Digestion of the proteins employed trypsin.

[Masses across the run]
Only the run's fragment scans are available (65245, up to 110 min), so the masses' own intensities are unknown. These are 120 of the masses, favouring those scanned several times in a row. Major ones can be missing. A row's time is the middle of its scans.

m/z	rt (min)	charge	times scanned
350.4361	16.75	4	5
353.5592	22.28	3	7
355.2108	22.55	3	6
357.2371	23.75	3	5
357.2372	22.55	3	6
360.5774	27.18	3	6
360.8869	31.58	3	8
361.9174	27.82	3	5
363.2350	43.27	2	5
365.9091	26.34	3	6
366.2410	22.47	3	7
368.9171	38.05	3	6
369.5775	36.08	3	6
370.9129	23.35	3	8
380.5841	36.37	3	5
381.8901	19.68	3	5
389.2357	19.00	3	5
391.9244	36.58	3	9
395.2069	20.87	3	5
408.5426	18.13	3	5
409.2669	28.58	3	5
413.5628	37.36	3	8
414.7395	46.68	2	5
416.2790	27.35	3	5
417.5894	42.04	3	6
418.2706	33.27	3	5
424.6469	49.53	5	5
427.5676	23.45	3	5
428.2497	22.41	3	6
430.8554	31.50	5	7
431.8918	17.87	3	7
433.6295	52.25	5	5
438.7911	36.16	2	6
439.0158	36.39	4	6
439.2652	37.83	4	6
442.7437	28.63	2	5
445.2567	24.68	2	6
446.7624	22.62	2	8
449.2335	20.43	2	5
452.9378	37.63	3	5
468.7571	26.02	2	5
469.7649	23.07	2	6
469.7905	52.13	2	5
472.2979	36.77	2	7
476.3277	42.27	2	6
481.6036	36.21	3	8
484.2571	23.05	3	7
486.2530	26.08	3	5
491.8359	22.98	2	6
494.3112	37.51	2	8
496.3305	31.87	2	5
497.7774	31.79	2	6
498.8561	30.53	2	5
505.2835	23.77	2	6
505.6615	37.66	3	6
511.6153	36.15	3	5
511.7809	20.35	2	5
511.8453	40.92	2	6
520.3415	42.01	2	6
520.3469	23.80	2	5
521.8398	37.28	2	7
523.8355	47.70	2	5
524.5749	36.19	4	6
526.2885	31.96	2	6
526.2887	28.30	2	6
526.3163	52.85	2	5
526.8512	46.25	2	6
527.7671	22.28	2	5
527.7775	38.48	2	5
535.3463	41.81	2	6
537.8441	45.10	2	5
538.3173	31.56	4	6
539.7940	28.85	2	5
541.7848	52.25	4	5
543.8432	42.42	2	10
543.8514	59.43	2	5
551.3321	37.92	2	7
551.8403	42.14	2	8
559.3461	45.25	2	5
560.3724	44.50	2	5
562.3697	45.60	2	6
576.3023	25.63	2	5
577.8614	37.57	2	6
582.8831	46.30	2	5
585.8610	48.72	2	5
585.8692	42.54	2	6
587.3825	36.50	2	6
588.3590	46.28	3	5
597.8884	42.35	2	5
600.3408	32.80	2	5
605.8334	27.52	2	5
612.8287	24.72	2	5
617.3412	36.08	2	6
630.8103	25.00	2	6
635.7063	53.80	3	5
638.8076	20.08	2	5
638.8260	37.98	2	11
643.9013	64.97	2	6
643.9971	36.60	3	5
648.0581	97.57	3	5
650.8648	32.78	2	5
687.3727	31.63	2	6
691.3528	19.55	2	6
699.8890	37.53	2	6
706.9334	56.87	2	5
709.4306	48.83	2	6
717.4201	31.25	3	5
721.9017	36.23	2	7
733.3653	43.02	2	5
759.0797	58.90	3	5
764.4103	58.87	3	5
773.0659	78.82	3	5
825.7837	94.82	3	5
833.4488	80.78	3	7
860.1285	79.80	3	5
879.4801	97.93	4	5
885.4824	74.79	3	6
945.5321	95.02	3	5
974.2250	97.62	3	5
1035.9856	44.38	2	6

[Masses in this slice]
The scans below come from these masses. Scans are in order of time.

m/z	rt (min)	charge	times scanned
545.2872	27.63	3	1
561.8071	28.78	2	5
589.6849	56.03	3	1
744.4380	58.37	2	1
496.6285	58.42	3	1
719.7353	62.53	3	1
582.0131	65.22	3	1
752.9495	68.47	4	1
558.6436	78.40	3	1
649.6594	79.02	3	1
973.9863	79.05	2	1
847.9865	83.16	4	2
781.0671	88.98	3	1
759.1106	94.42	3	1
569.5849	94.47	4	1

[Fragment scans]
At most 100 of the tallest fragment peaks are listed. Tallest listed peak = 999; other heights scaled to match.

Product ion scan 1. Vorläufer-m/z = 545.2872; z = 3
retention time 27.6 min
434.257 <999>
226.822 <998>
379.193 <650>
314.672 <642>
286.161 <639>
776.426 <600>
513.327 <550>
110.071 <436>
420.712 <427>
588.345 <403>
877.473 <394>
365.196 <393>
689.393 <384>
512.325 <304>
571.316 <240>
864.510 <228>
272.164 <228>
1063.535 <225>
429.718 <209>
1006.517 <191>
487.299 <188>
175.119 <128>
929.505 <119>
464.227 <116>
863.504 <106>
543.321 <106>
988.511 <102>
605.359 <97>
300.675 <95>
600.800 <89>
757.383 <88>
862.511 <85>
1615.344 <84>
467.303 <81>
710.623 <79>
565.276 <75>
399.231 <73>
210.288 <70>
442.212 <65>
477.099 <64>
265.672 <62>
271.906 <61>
Possible sequences:
1. [TMTpro]-EHGETSTTAQIR (0.99)
Annotated peaks:
  175.119 y1
  487.299 y4
  588.345 y5
  689.393 y6
  776.426 y7
  877.473 y8
  1006.517 y9
  1063.535 y10
  600.800 y11++
  434.257 b1
  571.316 b2
  286.161 b2++
  314.672 b3++
  757.383 b4
  379.193 b4++
  429.718 b5++
  399.231 y3-NH3
  988.511 y9-H2O
  420.712 b5-H2O++
  464.227 b6-H2O++
  565.276 b8-H2O++
  543.321 a2
  110.071 H immonium

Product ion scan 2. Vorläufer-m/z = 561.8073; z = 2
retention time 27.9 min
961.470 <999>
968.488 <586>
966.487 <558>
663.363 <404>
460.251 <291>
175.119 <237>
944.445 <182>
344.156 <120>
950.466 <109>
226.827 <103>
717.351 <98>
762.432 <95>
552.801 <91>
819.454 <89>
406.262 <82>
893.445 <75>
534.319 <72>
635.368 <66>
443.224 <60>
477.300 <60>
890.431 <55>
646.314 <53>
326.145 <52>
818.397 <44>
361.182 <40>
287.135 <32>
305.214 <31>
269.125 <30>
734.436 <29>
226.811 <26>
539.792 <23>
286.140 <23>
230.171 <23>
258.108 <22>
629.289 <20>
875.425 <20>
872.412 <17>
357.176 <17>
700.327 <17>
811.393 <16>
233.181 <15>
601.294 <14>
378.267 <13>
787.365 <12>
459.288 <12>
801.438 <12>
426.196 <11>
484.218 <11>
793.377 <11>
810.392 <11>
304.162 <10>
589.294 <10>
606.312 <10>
Possible sequences:
1. [TMTpro]-TAGEVGER (0.99)
Annotated peaks:
  175.119 y1
  304.162 y2
  361.182 y3
  460.251 y4
  589.294 y5
  646.314 y6
  717.351 y7
  406.262 b1
  477.300 b2
  534.319 b3
  663.363 b4
  762.432 b5
  819.454 b6
  287.135 y2-NH3
  344.156 y3-NH3
  443.224 y4-NH3
  629.289 y6-NH3
  700.327 y7-NH3
  459.288 b2-H2O
  801.438 b6-H2O
  378.267 a1
  635.368 a4
  734.436 a5
  552.801 precursor-H2O++
  258.108 int AGE
  286.140 int GEV
  357.176 int AGEV
  305.214 whole tag

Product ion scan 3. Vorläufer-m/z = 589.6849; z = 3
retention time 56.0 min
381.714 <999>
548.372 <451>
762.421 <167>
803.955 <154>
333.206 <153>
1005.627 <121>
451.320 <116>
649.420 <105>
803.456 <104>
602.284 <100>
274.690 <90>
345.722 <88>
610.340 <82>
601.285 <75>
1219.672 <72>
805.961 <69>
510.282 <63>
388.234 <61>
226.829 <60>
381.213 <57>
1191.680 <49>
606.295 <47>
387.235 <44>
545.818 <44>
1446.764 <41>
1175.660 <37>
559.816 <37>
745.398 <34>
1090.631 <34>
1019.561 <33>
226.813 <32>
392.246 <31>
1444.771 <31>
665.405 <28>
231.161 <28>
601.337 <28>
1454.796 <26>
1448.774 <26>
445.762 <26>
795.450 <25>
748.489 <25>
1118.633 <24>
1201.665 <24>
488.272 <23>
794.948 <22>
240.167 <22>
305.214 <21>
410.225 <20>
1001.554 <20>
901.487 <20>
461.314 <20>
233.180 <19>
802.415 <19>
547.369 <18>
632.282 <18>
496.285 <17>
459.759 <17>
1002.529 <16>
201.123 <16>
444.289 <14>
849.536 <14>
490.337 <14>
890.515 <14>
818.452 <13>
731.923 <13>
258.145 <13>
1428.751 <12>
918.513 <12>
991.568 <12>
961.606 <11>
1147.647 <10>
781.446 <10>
Possible sequences:
1. [TMTpro]-RWN[Deamidated]GVTVTPK[TMTpro] (0.99)
Annotated peaks:
  451.320 y1
  548.372 y2
  274.690 y2++
  649.420 y3
  748.489 y4
  849.536 y5
  1005.627 y7
  461.314 b1
  231.161 b1++
  762.421 b3
  381.714 b3++
  410.225 b4++
  918.513 b5
  459.759 b5++
  1019.561 b6
  510.282 b6++
  1118.633 b7
  559.816 b7++
  1219.672 b8
  610.340 b8++
  745.398 b3-NH3
  802.415 b4-NH3
  901.487 b5-NH3
  1001.554 b6-H2O
  1002.529 b6-NH3
  1201.665 b8-H2O
  601.337 b8-H2O++
  890.515 a5
  991.568 a6
  1090.631 a7
  1191.680 a8
  201.123 int VT
  258.145 int GVT
  305.214 whole tag

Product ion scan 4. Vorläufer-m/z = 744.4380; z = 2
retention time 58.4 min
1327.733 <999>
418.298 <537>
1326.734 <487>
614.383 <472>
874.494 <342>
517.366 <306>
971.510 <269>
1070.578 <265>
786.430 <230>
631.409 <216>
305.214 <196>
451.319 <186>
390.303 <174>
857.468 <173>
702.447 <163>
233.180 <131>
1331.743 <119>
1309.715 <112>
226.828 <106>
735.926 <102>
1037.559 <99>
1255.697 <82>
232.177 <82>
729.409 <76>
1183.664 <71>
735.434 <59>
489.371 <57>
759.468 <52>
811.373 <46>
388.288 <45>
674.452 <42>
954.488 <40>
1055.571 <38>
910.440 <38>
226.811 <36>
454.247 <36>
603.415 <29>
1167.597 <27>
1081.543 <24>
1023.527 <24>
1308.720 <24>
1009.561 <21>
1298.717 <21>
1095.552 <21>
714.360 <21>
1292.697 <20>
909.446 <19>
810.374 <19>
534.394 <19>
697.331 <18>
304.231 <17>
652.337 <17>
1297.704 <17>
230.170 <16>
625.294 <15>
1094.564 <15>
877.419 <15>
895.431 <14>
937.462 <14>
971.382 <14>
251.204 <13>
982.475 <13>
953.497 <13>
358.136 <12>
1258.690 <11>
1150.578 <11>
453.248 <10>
Possible sequences:
1. [TMTpro]-LVNAGDYK[TMTpro] (0.99)
Annotated peaks:
  451.319 y1
  614.383 y2
  729.409 y3
  786.430 y4
  857.468 y5
  971.510 y6
  1070.578 y7
  418.298 b1
  517.366 b2
  631.409 b3
  702.447 b4
  759.468 b5
  874.494 b6
  1037.559 b7
  953.497 y6-H2O
  954.488 y6-NH3
  390.303 a1
  489.371 a2
  603.415 a3
  674.452 a4
  1009.561 a7
  735.434 precursor-H2O++
  735.926 precursor-NH3++
  358.136 int NAGD
  305.214 whole tag

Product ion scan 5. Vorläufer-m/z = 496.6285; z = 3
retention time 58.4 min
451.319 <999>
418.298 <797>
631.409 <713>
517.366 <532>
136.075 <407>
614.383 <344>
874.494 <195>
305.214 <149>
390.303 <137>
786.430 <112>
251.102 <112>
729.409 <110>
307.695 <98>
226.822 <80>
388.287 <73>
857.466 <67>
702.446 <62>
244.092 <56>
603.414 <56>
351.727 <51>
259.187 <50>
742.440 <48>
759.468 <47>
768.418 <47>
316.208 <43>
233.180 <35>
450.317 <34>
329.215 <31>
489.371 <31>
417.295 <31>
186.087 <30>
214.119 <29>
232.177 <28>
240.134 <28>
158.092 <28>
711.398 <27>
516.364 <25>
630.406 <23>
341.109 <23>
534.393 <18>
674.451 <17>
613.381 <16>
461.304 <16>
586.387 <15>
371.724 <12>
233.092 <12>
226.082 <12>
Same neutral mass as scan 4, at another charge and at about the same time. Recurring here: scan 4's b4, b5, b6, y1, y2, y3, y4 and y5.
Possible sequences:
1. [TMTpro]-LVNAGDYK[TMTpro] (0.99)
Annotated peaks:
  451.319 y1
  614.383 y2
  307.695 y2++
  729.409 y3
  786.430 y4
  857.466 y5
  418.298 b1
  517.366 b2
  631.409 b3
  702.446 b4
  759.468 b5
  874.494 b6
  711.398 y3-H2O
  768.418 y4-H2O
  742.440 b5-NH3
  390.303 a1
  489.371 a2
  603.414 a3
  674.451 a4
  158.092 int NA-CO
  186.087 int NA
  214.119 int VN
  244.092 int AGD
  136.075 Y immonium
  305.214 whole tag

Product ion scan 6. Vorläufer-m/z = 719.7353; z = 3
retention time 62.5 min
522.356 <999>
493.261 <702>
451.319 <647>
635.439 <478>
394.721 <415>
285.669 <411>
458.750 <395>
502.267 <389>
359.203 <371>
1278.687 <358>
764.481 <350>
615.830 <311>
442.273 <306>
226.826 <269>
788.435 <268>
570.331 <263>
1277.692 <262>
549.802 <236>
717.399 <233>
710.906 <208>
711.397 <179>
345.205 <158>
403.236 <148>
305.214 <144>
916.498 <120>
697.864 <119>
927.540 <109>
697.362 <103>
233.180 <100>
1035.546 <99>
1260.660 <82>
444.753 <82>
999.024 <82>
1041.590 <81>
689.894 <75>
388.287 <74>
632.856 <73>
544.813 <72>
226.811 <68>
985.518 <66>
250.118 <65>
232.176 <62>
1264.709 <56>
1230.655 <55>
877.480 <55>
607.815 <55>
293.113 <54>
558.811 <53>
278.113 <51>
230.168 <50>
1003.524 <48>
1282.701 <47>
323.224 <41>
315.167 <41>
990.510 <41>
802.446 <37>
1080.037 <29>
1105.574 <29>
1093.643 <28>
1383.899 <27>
Possible sequences:
1. [TMTpro]-HQFAQSLNYEIAK[TMTpro] (0.99)
Annotated peaks:
  451.319 y1
  522.356 y2
  635.439 y3
  764.481 y4
  927.540 y5
  1041.590 y6
  442.273 b1
  570.331 b2
  285.669 b2++
  717.399 b3
  359.203 b3++
  788.435 b4
  394.721 b4++
  916.498 b5
  458.750 b5++
  1003.524 b6
  502.267 b6++
  558.811 b7++
  1230.655 b8
  615.830 b8++
  697.362 b9++
  985.518 b6-H2O
  493.261 b6-H2O++
  549.802 b7-H2O++
  250.118 int NY-CO
  278.113 int NY
  293.113 int YE
  315.167 int SLN
  305.214 whole tag
  697.864 b9++ 13C

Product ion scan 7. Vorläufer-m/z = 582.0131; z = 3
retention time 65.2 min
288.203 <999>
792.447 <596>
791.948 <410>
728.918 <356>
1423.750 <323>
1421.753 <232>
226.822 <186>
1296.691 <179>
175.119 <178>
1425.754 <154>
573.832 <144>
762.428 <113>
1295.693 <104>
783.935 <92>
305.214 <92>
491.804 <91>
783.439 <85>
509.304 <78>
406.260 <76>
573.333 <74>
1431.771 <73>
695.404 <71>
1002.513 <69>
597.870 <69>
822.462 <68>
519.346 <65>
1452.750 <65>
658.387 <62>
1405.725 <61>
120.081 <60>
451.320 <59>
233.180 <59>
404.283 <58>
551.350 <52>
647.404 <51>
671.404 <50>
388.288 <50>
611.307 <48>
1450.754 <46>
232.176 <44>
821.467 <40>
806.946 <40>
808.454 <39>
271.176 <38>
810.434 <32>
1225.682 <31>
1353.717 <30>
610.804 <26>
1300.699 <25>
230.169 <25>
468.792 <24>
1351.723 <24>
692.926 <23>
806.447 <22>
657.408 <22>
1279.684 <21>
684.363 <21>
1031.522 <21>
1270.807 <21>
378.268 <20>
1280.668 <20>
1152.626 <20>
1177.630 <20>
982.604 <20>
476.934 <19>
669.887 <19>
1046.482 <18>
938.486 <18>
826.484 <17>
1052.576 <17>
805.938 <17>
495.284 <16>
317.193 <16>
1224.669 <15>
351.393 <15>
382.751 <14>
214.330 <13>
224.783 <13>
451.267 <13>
Possible sequences:
1. [TMTpro]-TLQDK[TMTpro]FDLR (0.99)
Annotated peaks:
  175.119 y1
  288.203 y2
  982.604 y5
  491.804 y5++
  1225.682 y7
  669.887 y8++
  406.260 b1
  519.346 b2
  647.404 b3
  762.428 b4
  597.870 b5++
  671.404 b6++
  728.918 b7++
  271.176 y2-NH3
  378.268 a1
  695.404 int DK[TMTpro]F
  810.434 int DK[TMTpro]FD
  120.081 F immonium
  305.214 whole tag

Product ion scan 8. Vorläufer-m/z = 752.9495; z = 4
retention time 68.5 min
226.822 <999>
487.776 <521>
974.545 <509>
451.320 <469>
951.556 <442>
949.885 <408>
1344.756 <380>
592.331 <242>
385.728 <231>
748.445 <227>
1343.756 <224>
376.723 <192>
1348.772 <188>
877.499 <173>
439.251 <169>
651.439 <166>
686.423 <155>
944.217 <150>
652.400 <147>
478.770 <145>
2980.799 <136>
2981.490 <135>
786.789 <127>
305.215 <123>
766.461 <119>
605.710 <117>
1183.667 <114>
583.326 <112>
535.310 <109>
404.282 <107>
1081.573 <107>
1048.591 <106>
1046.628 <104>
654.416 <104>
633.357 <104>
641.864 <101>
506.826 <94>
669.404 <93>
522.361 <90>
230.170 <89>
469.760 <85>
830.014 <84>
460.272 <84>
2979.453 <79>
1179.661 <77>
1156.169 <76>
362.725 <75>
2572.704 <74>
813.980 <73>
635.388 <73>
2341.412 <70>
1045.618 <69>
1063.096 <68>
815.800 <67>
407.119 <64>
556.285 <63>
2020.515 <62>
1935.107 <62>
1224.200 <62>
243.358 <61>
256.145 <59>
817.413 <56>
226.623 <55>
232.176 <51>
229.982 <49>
Possible sequences:
1. [TMTpro]-K[TMTpro]FQEQLK[TMTpro]IEADDSIK[TMTpro] (0.99)
Annotated peaks:
  451.320 y1
  651.439 y3
  766.461 y4
  1081.573 y7
  813.980 y9++
  1063.096 y13++
  506.826 b3++
  605.710 b7+++
  686.423 b9+++
  748.445 b11+++
  1179.661 b12++
  786.789 b12+++
  815.800 b13+++
  305.215 whole tag

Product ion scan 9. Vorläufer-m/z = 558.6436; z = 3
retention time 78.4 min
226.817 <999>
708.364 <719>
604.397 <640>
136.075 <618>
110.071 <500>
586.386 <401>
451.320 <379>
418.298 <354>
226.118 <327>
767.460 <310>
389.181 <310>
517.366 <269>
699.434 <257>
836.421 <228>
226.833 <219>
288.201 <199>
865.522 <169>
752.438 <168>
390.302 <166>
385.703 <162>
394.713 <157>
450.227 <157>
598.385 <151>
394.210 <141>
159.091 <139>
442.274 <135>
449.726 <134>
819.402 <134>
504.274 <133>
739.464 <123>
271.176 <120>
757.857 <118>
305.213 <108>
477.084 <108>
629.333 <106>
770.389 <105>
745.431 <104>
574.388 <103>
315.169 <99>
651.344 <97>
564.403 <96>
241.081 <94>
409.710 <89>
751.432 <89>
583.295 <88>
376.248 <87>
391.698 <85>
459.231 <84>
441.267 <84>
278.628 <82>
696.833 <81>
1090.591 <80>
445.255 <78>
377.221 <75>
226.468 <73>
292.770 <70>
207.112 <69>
Possible sequences:
1. [TMTpro]-IVSYAQGFSQ[Deamidated]LR (0.98)
Annotated peaks:
  288.201 y2
  504.274 y4
  651.344 y5
  708.364 y6
  836.421 y7
  418.298 b1
  517.366 b2
  604.397 b3
  767.460 b4
  271.176 y2-NH3
  819.402 y7-NH3
  409.710 y7-H2O++
  586.386 b3-H2O
  390.302 a1
  739.464 a4
  136.075 Y immonium
  305.213 whole tag

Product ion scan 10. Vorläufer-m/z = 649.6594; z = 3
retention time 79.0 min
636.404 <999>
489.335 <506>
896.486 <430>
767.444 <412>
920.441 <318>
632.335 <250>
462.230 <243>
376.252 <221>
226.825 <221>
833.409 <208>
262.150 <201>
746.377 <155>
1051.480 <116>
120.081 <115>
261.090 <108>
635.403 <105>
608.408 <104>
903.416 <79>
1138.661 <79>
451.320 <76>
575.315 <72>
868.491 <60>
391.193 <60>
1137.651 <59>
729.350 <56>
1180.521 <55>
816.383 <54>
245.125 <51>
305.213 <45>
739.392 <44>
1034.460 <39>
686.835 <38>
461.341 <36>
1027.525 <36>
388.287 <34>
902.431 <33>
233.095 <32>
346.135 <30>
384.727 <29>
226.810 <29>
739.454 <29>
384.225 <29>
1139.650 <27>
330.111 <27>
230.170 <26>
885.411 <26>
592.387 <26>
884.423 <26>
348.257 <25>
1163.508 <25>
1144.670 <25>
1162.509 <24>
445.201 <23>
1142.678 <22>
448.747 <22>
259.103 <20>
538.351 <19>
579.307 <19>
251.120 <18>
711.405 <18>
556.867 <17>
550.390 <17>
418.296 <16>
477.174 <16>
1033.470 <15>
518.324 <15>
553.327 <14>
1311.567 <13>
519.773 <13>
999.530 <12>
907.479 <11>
Possible sequences:
1. [TMTpro]-ALFMEMSSNGIAESR (0.99)
Annotated peaks:
  262.150 y2
  391.193 y3
  462.230 y4
  575.315 y5
  632.335 y6
  746.377 y7
  833.409 y8
  920.441 y9
  1051.480 y10
  1180.521 y11
  1311.567 y12
  376.252 b1
  489.335 b2
  636.404 b3
  767.444 b4
  896.486 b5
  1027.525 b6
  245.125 y2-NH3
  445.201 y4-NH3
  729.350 y7-NH3
  816.383 y8-NH3
  902.431 y9-H2O
  903.416 y9-NH3
  1033.470 y10-H2O
  1034.460 y10-NH3
  1162.509 y11-H2O
  1163.508 y11-NH3
  348.257 a1
  461.341 a2
  608.408 a3
  739.454 a4
  868.491 a5
  999.530 a6
  233.095 int ME-CO
  259.103 int SNG
  261.090 int ME
  346.135 int SSNG
  120.081 F immonium
  305.213 whole tag

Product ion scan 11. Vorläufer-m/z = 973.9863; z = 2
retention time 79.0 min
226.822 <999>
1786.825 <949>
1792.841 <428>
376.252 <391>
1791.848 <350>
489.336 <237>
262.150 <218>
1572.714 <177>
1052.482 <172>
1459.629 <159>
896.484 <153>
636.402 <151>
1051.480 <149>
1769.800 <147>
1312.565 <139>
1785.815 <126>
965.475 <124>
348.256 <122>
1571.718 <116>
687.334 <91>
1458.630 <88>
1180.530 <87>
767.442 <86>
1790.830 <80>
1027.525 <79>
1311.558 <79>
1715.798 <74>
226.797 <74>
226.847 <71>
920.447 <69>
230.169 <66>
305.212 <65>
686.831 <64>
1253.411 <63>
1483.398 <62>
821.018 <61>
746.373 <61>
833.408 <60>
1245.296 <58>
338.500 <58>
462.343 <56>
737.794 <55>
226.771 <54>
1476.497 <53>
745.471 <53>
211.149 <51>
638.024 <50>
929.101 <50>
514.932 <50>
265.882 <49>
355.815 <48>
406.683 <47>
The same neutral mass as scan 10, in a different charge state and at about the same time. Shared peaks include scan 10's b6, y2, y7, y8, y9, y10, y11 and y12.
Possible sequences:
1. [TMTpro]-ALFMEMSSNGIAESR (0.99)
Annotated peaks:
  262.150 y2
  746.373 y7
  833.408 y8
  920.447 y9
  1051.480 y10
  1180.530 y11
  1311.558 y12
  1458.630 y13
  1571.718 y14
  376.252 b1
  489.336 b2
  636.402 b3
  767.442 b4
  896.484 b5
  1027.525 b6
  348.256 a1
  965.475 precursor-NH3++
  305.212 whole tag
  1052.482 y10 13C
  1572.714 y14 13C

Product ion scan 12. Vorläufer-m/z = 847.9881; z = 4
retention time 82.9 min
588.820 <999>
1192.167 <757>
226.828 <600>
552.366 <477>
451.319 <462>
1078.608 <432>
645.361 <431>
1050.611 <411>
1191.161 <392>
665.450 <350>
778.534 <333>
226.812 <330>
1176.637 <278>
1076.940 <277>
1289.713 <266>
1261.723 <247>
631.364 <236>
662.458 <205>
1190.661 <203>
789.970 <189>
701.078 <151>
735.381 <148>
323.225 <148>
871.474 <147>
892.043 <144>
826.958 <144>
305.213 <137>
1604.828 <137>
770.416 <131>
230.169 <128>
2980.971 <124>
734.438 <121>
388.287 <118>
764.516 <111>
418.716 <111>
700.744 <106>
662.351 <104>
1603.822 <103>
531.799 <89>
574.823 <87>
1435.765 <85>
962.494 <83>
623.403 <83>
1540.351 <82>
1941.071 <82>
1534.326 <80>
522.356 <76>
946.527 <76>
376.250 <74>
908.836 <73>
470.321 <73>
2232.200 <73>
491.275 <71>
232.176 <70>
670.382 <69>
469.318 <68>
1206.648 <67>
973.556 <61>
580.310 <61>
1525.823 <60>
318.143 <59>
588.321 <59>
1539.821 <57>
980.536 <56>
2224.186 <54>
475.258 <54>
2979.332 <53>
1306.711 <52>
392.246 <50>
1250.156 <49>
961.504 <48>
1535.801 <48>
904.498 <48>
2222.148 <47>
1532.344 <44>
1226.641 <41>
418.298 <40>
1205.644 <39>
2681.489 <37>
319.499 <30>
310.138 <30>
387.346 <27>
Possible sequences:
1. [TMTpro]-DRMEILNIPGYTENDK[TMTpro]LLITK[TMTpro] (0.99)
Annotated peaks:
  451.319 y1
  552.366 y2
  665.450 y3
  778.534 y4
  662.458 y6++
  892.043 y10++
  1050.611 y13++
  700.744 y13+++
  418.716 b4++
  475.258 b5++
  531.799 b6++
  1176.637 b7
  588.820 b7++
  1289.713 b8
  645.361 b8++
  908.836 b18+++
  946.527 b19+++
  580.310 b7-NH3++
  392.246 a1
  1261.723 a8
  318.143 int PGY
  305.213 whole tag
  701.078 y13+++ 13C

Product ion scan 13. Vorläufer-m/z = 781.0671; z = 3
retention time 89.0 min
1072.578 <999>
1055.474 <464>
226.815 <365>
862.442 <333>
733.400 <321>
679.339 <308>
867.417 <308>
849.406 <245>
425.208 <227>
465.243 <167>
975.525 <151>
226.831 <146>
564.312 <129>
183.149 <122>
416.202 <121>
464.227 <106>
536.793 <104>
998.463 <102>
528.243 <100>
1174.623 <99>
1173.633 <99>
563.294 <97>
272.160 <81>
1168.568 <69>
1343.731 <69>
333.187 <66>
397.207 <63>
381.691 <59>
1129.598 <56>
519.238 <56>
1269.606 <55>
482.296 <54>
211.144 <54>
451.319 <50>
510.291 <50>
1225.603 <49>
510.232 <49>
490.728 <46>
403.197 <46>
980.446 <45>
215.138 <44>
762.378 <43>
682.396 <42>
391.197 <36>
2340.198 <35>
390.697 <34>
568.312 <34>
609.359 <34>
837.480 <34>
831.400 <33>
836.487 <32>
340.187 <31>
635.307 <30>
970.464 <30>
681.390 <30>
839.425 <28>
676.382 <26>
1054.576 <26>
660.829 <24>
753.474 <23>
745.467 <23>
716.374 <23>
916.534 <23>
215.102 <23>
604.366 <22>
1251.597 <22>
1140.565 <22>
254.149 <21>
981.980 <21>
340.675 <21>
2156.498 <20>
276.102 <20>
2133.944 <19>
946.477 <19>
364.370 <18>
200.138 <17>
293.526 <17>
Possible sequences:
1. [TMTpro]-C[Carbamidomethyl]VDTSMGLTPLEGLVMGTR (0.99)
Annotated peaks:
  333.187 y3
  464.227 y4
  563.294 y5
  676.382 y6
  733.400 y7
  862.442 y8
  975.525 y9
  1072.578 y10
  536.793 y10++
  1173.633 y11
  1343.731 y13
  465.243 b1
  564.312 b2
  679.339 b3
  867.417 b5
  998.463 b6
  1055.474 b7
  1168.568 b8
  1269.606 b9
  716.374 y7-NH3
  1054.576 y10-H2O
  762.378 b4-H2O
  849.406 b5-H2O
  980.446 b6-H2O
  1251.597 b9-H2O
  839.425 a5
  970.464 a6
  1140.565 a8
  183.149 int PL-CO
  211.144 int PL
  215.102 int VD
  215.138 int LT
  254.149 int GLT-H2O
  272.160 int GLT
  276.102 int SMG
  340.187 int PLE
  397.207 int PLEG
  403.197 int MGLT
  510.291 int PLEGL
  609.359 int PLEGLV

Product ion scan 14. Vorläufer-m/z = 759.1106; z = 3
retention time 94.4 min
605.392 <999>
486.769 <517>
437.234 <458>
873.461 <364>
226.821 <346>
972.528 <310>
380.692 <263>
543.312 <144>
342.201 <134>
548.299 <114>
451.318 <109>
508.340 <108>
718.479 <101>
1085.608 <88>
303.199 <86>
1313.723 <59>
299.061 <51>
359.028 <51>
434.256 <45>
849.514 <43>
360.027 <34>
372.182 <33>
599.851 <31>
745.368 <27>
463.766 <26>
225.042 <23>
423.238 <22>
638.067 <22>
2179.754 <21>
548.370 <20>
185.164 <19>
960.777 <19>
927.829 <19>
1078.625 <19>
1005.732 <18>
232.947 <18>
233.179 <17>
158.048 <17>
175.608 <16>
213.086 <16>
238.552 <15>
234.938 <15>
Possible sequences:
1. [TMTpro]-ENPDLVLLDIMLPGK[TMTpro] (0.99)
Annotated peaks:
  451.318 y1
  508.340 y2
  605.392 y3
  303.199 y3++
  718.479 y4
  849.514 y5
  434.256 b1
  548.299 b2
  873.461 b5
  972.528 b6
  1085.608 b7
  1313.723 b9
  213.086 int PD
  342.201 int LLD

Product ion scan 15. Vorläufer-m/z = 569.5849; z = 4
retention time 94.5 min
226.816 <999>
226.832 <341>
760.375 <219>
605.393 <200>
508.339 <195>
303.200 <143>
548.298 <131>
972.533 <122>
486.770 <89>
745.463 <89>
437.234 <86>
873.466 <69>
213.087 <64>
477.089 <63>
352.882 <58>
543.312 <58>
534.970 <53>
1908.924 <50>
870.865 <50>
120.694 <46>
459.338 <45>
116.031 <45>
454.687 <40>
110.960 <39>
The same neutral mass as scan 14, at another charge and at about the same time. Shared peaks include that scan's b2, b5, b6, y2, y3 and y3++.
Possible sequences:
1. [TMTpro]-ENPDLVLLDIMLPGK[TMTpro] (0.90)
Annotated peaks:
  508.339 y2
  605.393 y3
  303.200 y3++
  548.298 b2
  760.375 b4
  873.466 b5
  972.533 b6

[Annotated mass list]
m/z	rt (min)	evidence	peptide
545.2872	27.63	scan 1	[TMTpro]-EHGETSTTAQIR
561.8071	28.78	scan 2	[TMTpro]-TAGEVGER
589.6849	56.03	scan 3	[TMTpro]-RWN[Deamidated]GVTVTPK[TMTpro]
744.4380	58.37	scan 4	[TMTpro]-LVNAGDYK[TMTpro]
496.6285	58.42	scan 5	[TMTpro]-LVNAGDYK[TMTpro]
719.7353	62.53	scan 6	[TMTpro]-HQFAQSLNYEIAK[TMTpro]
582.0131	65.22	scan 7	[TMTpro]-TLQDK[TMTpro]FDLR
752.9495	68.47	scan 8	[TMTpro]-K[TMTpro]FQEQLK[TMTpro]IEADDSIK[TMTpro]
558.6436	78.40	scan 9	[TMTpro]-IVSYAQGFSQ[Deamidated]LR
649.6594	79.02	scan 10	[TMTpro]-ALFMEMSSNGIAESR
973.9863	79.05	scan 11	[TMTpro]-ALFMEMSSNGIAESR
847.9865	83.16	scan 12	[TMTpro]-DRMEILNIPGYTENDK[TMTpro]LLITK[TMTpro]
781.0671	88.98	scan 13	[TMTpro]-C[Carbamidomethyl]VDTSMGLTPLEGLVMGTR
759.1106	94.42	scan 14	[TMTpro]-ENPDLVLLDIMLPGK[TMTpro]
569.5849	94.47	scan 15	[TMTpro]-ENPDLVLLDIMLPGK[TMTpro]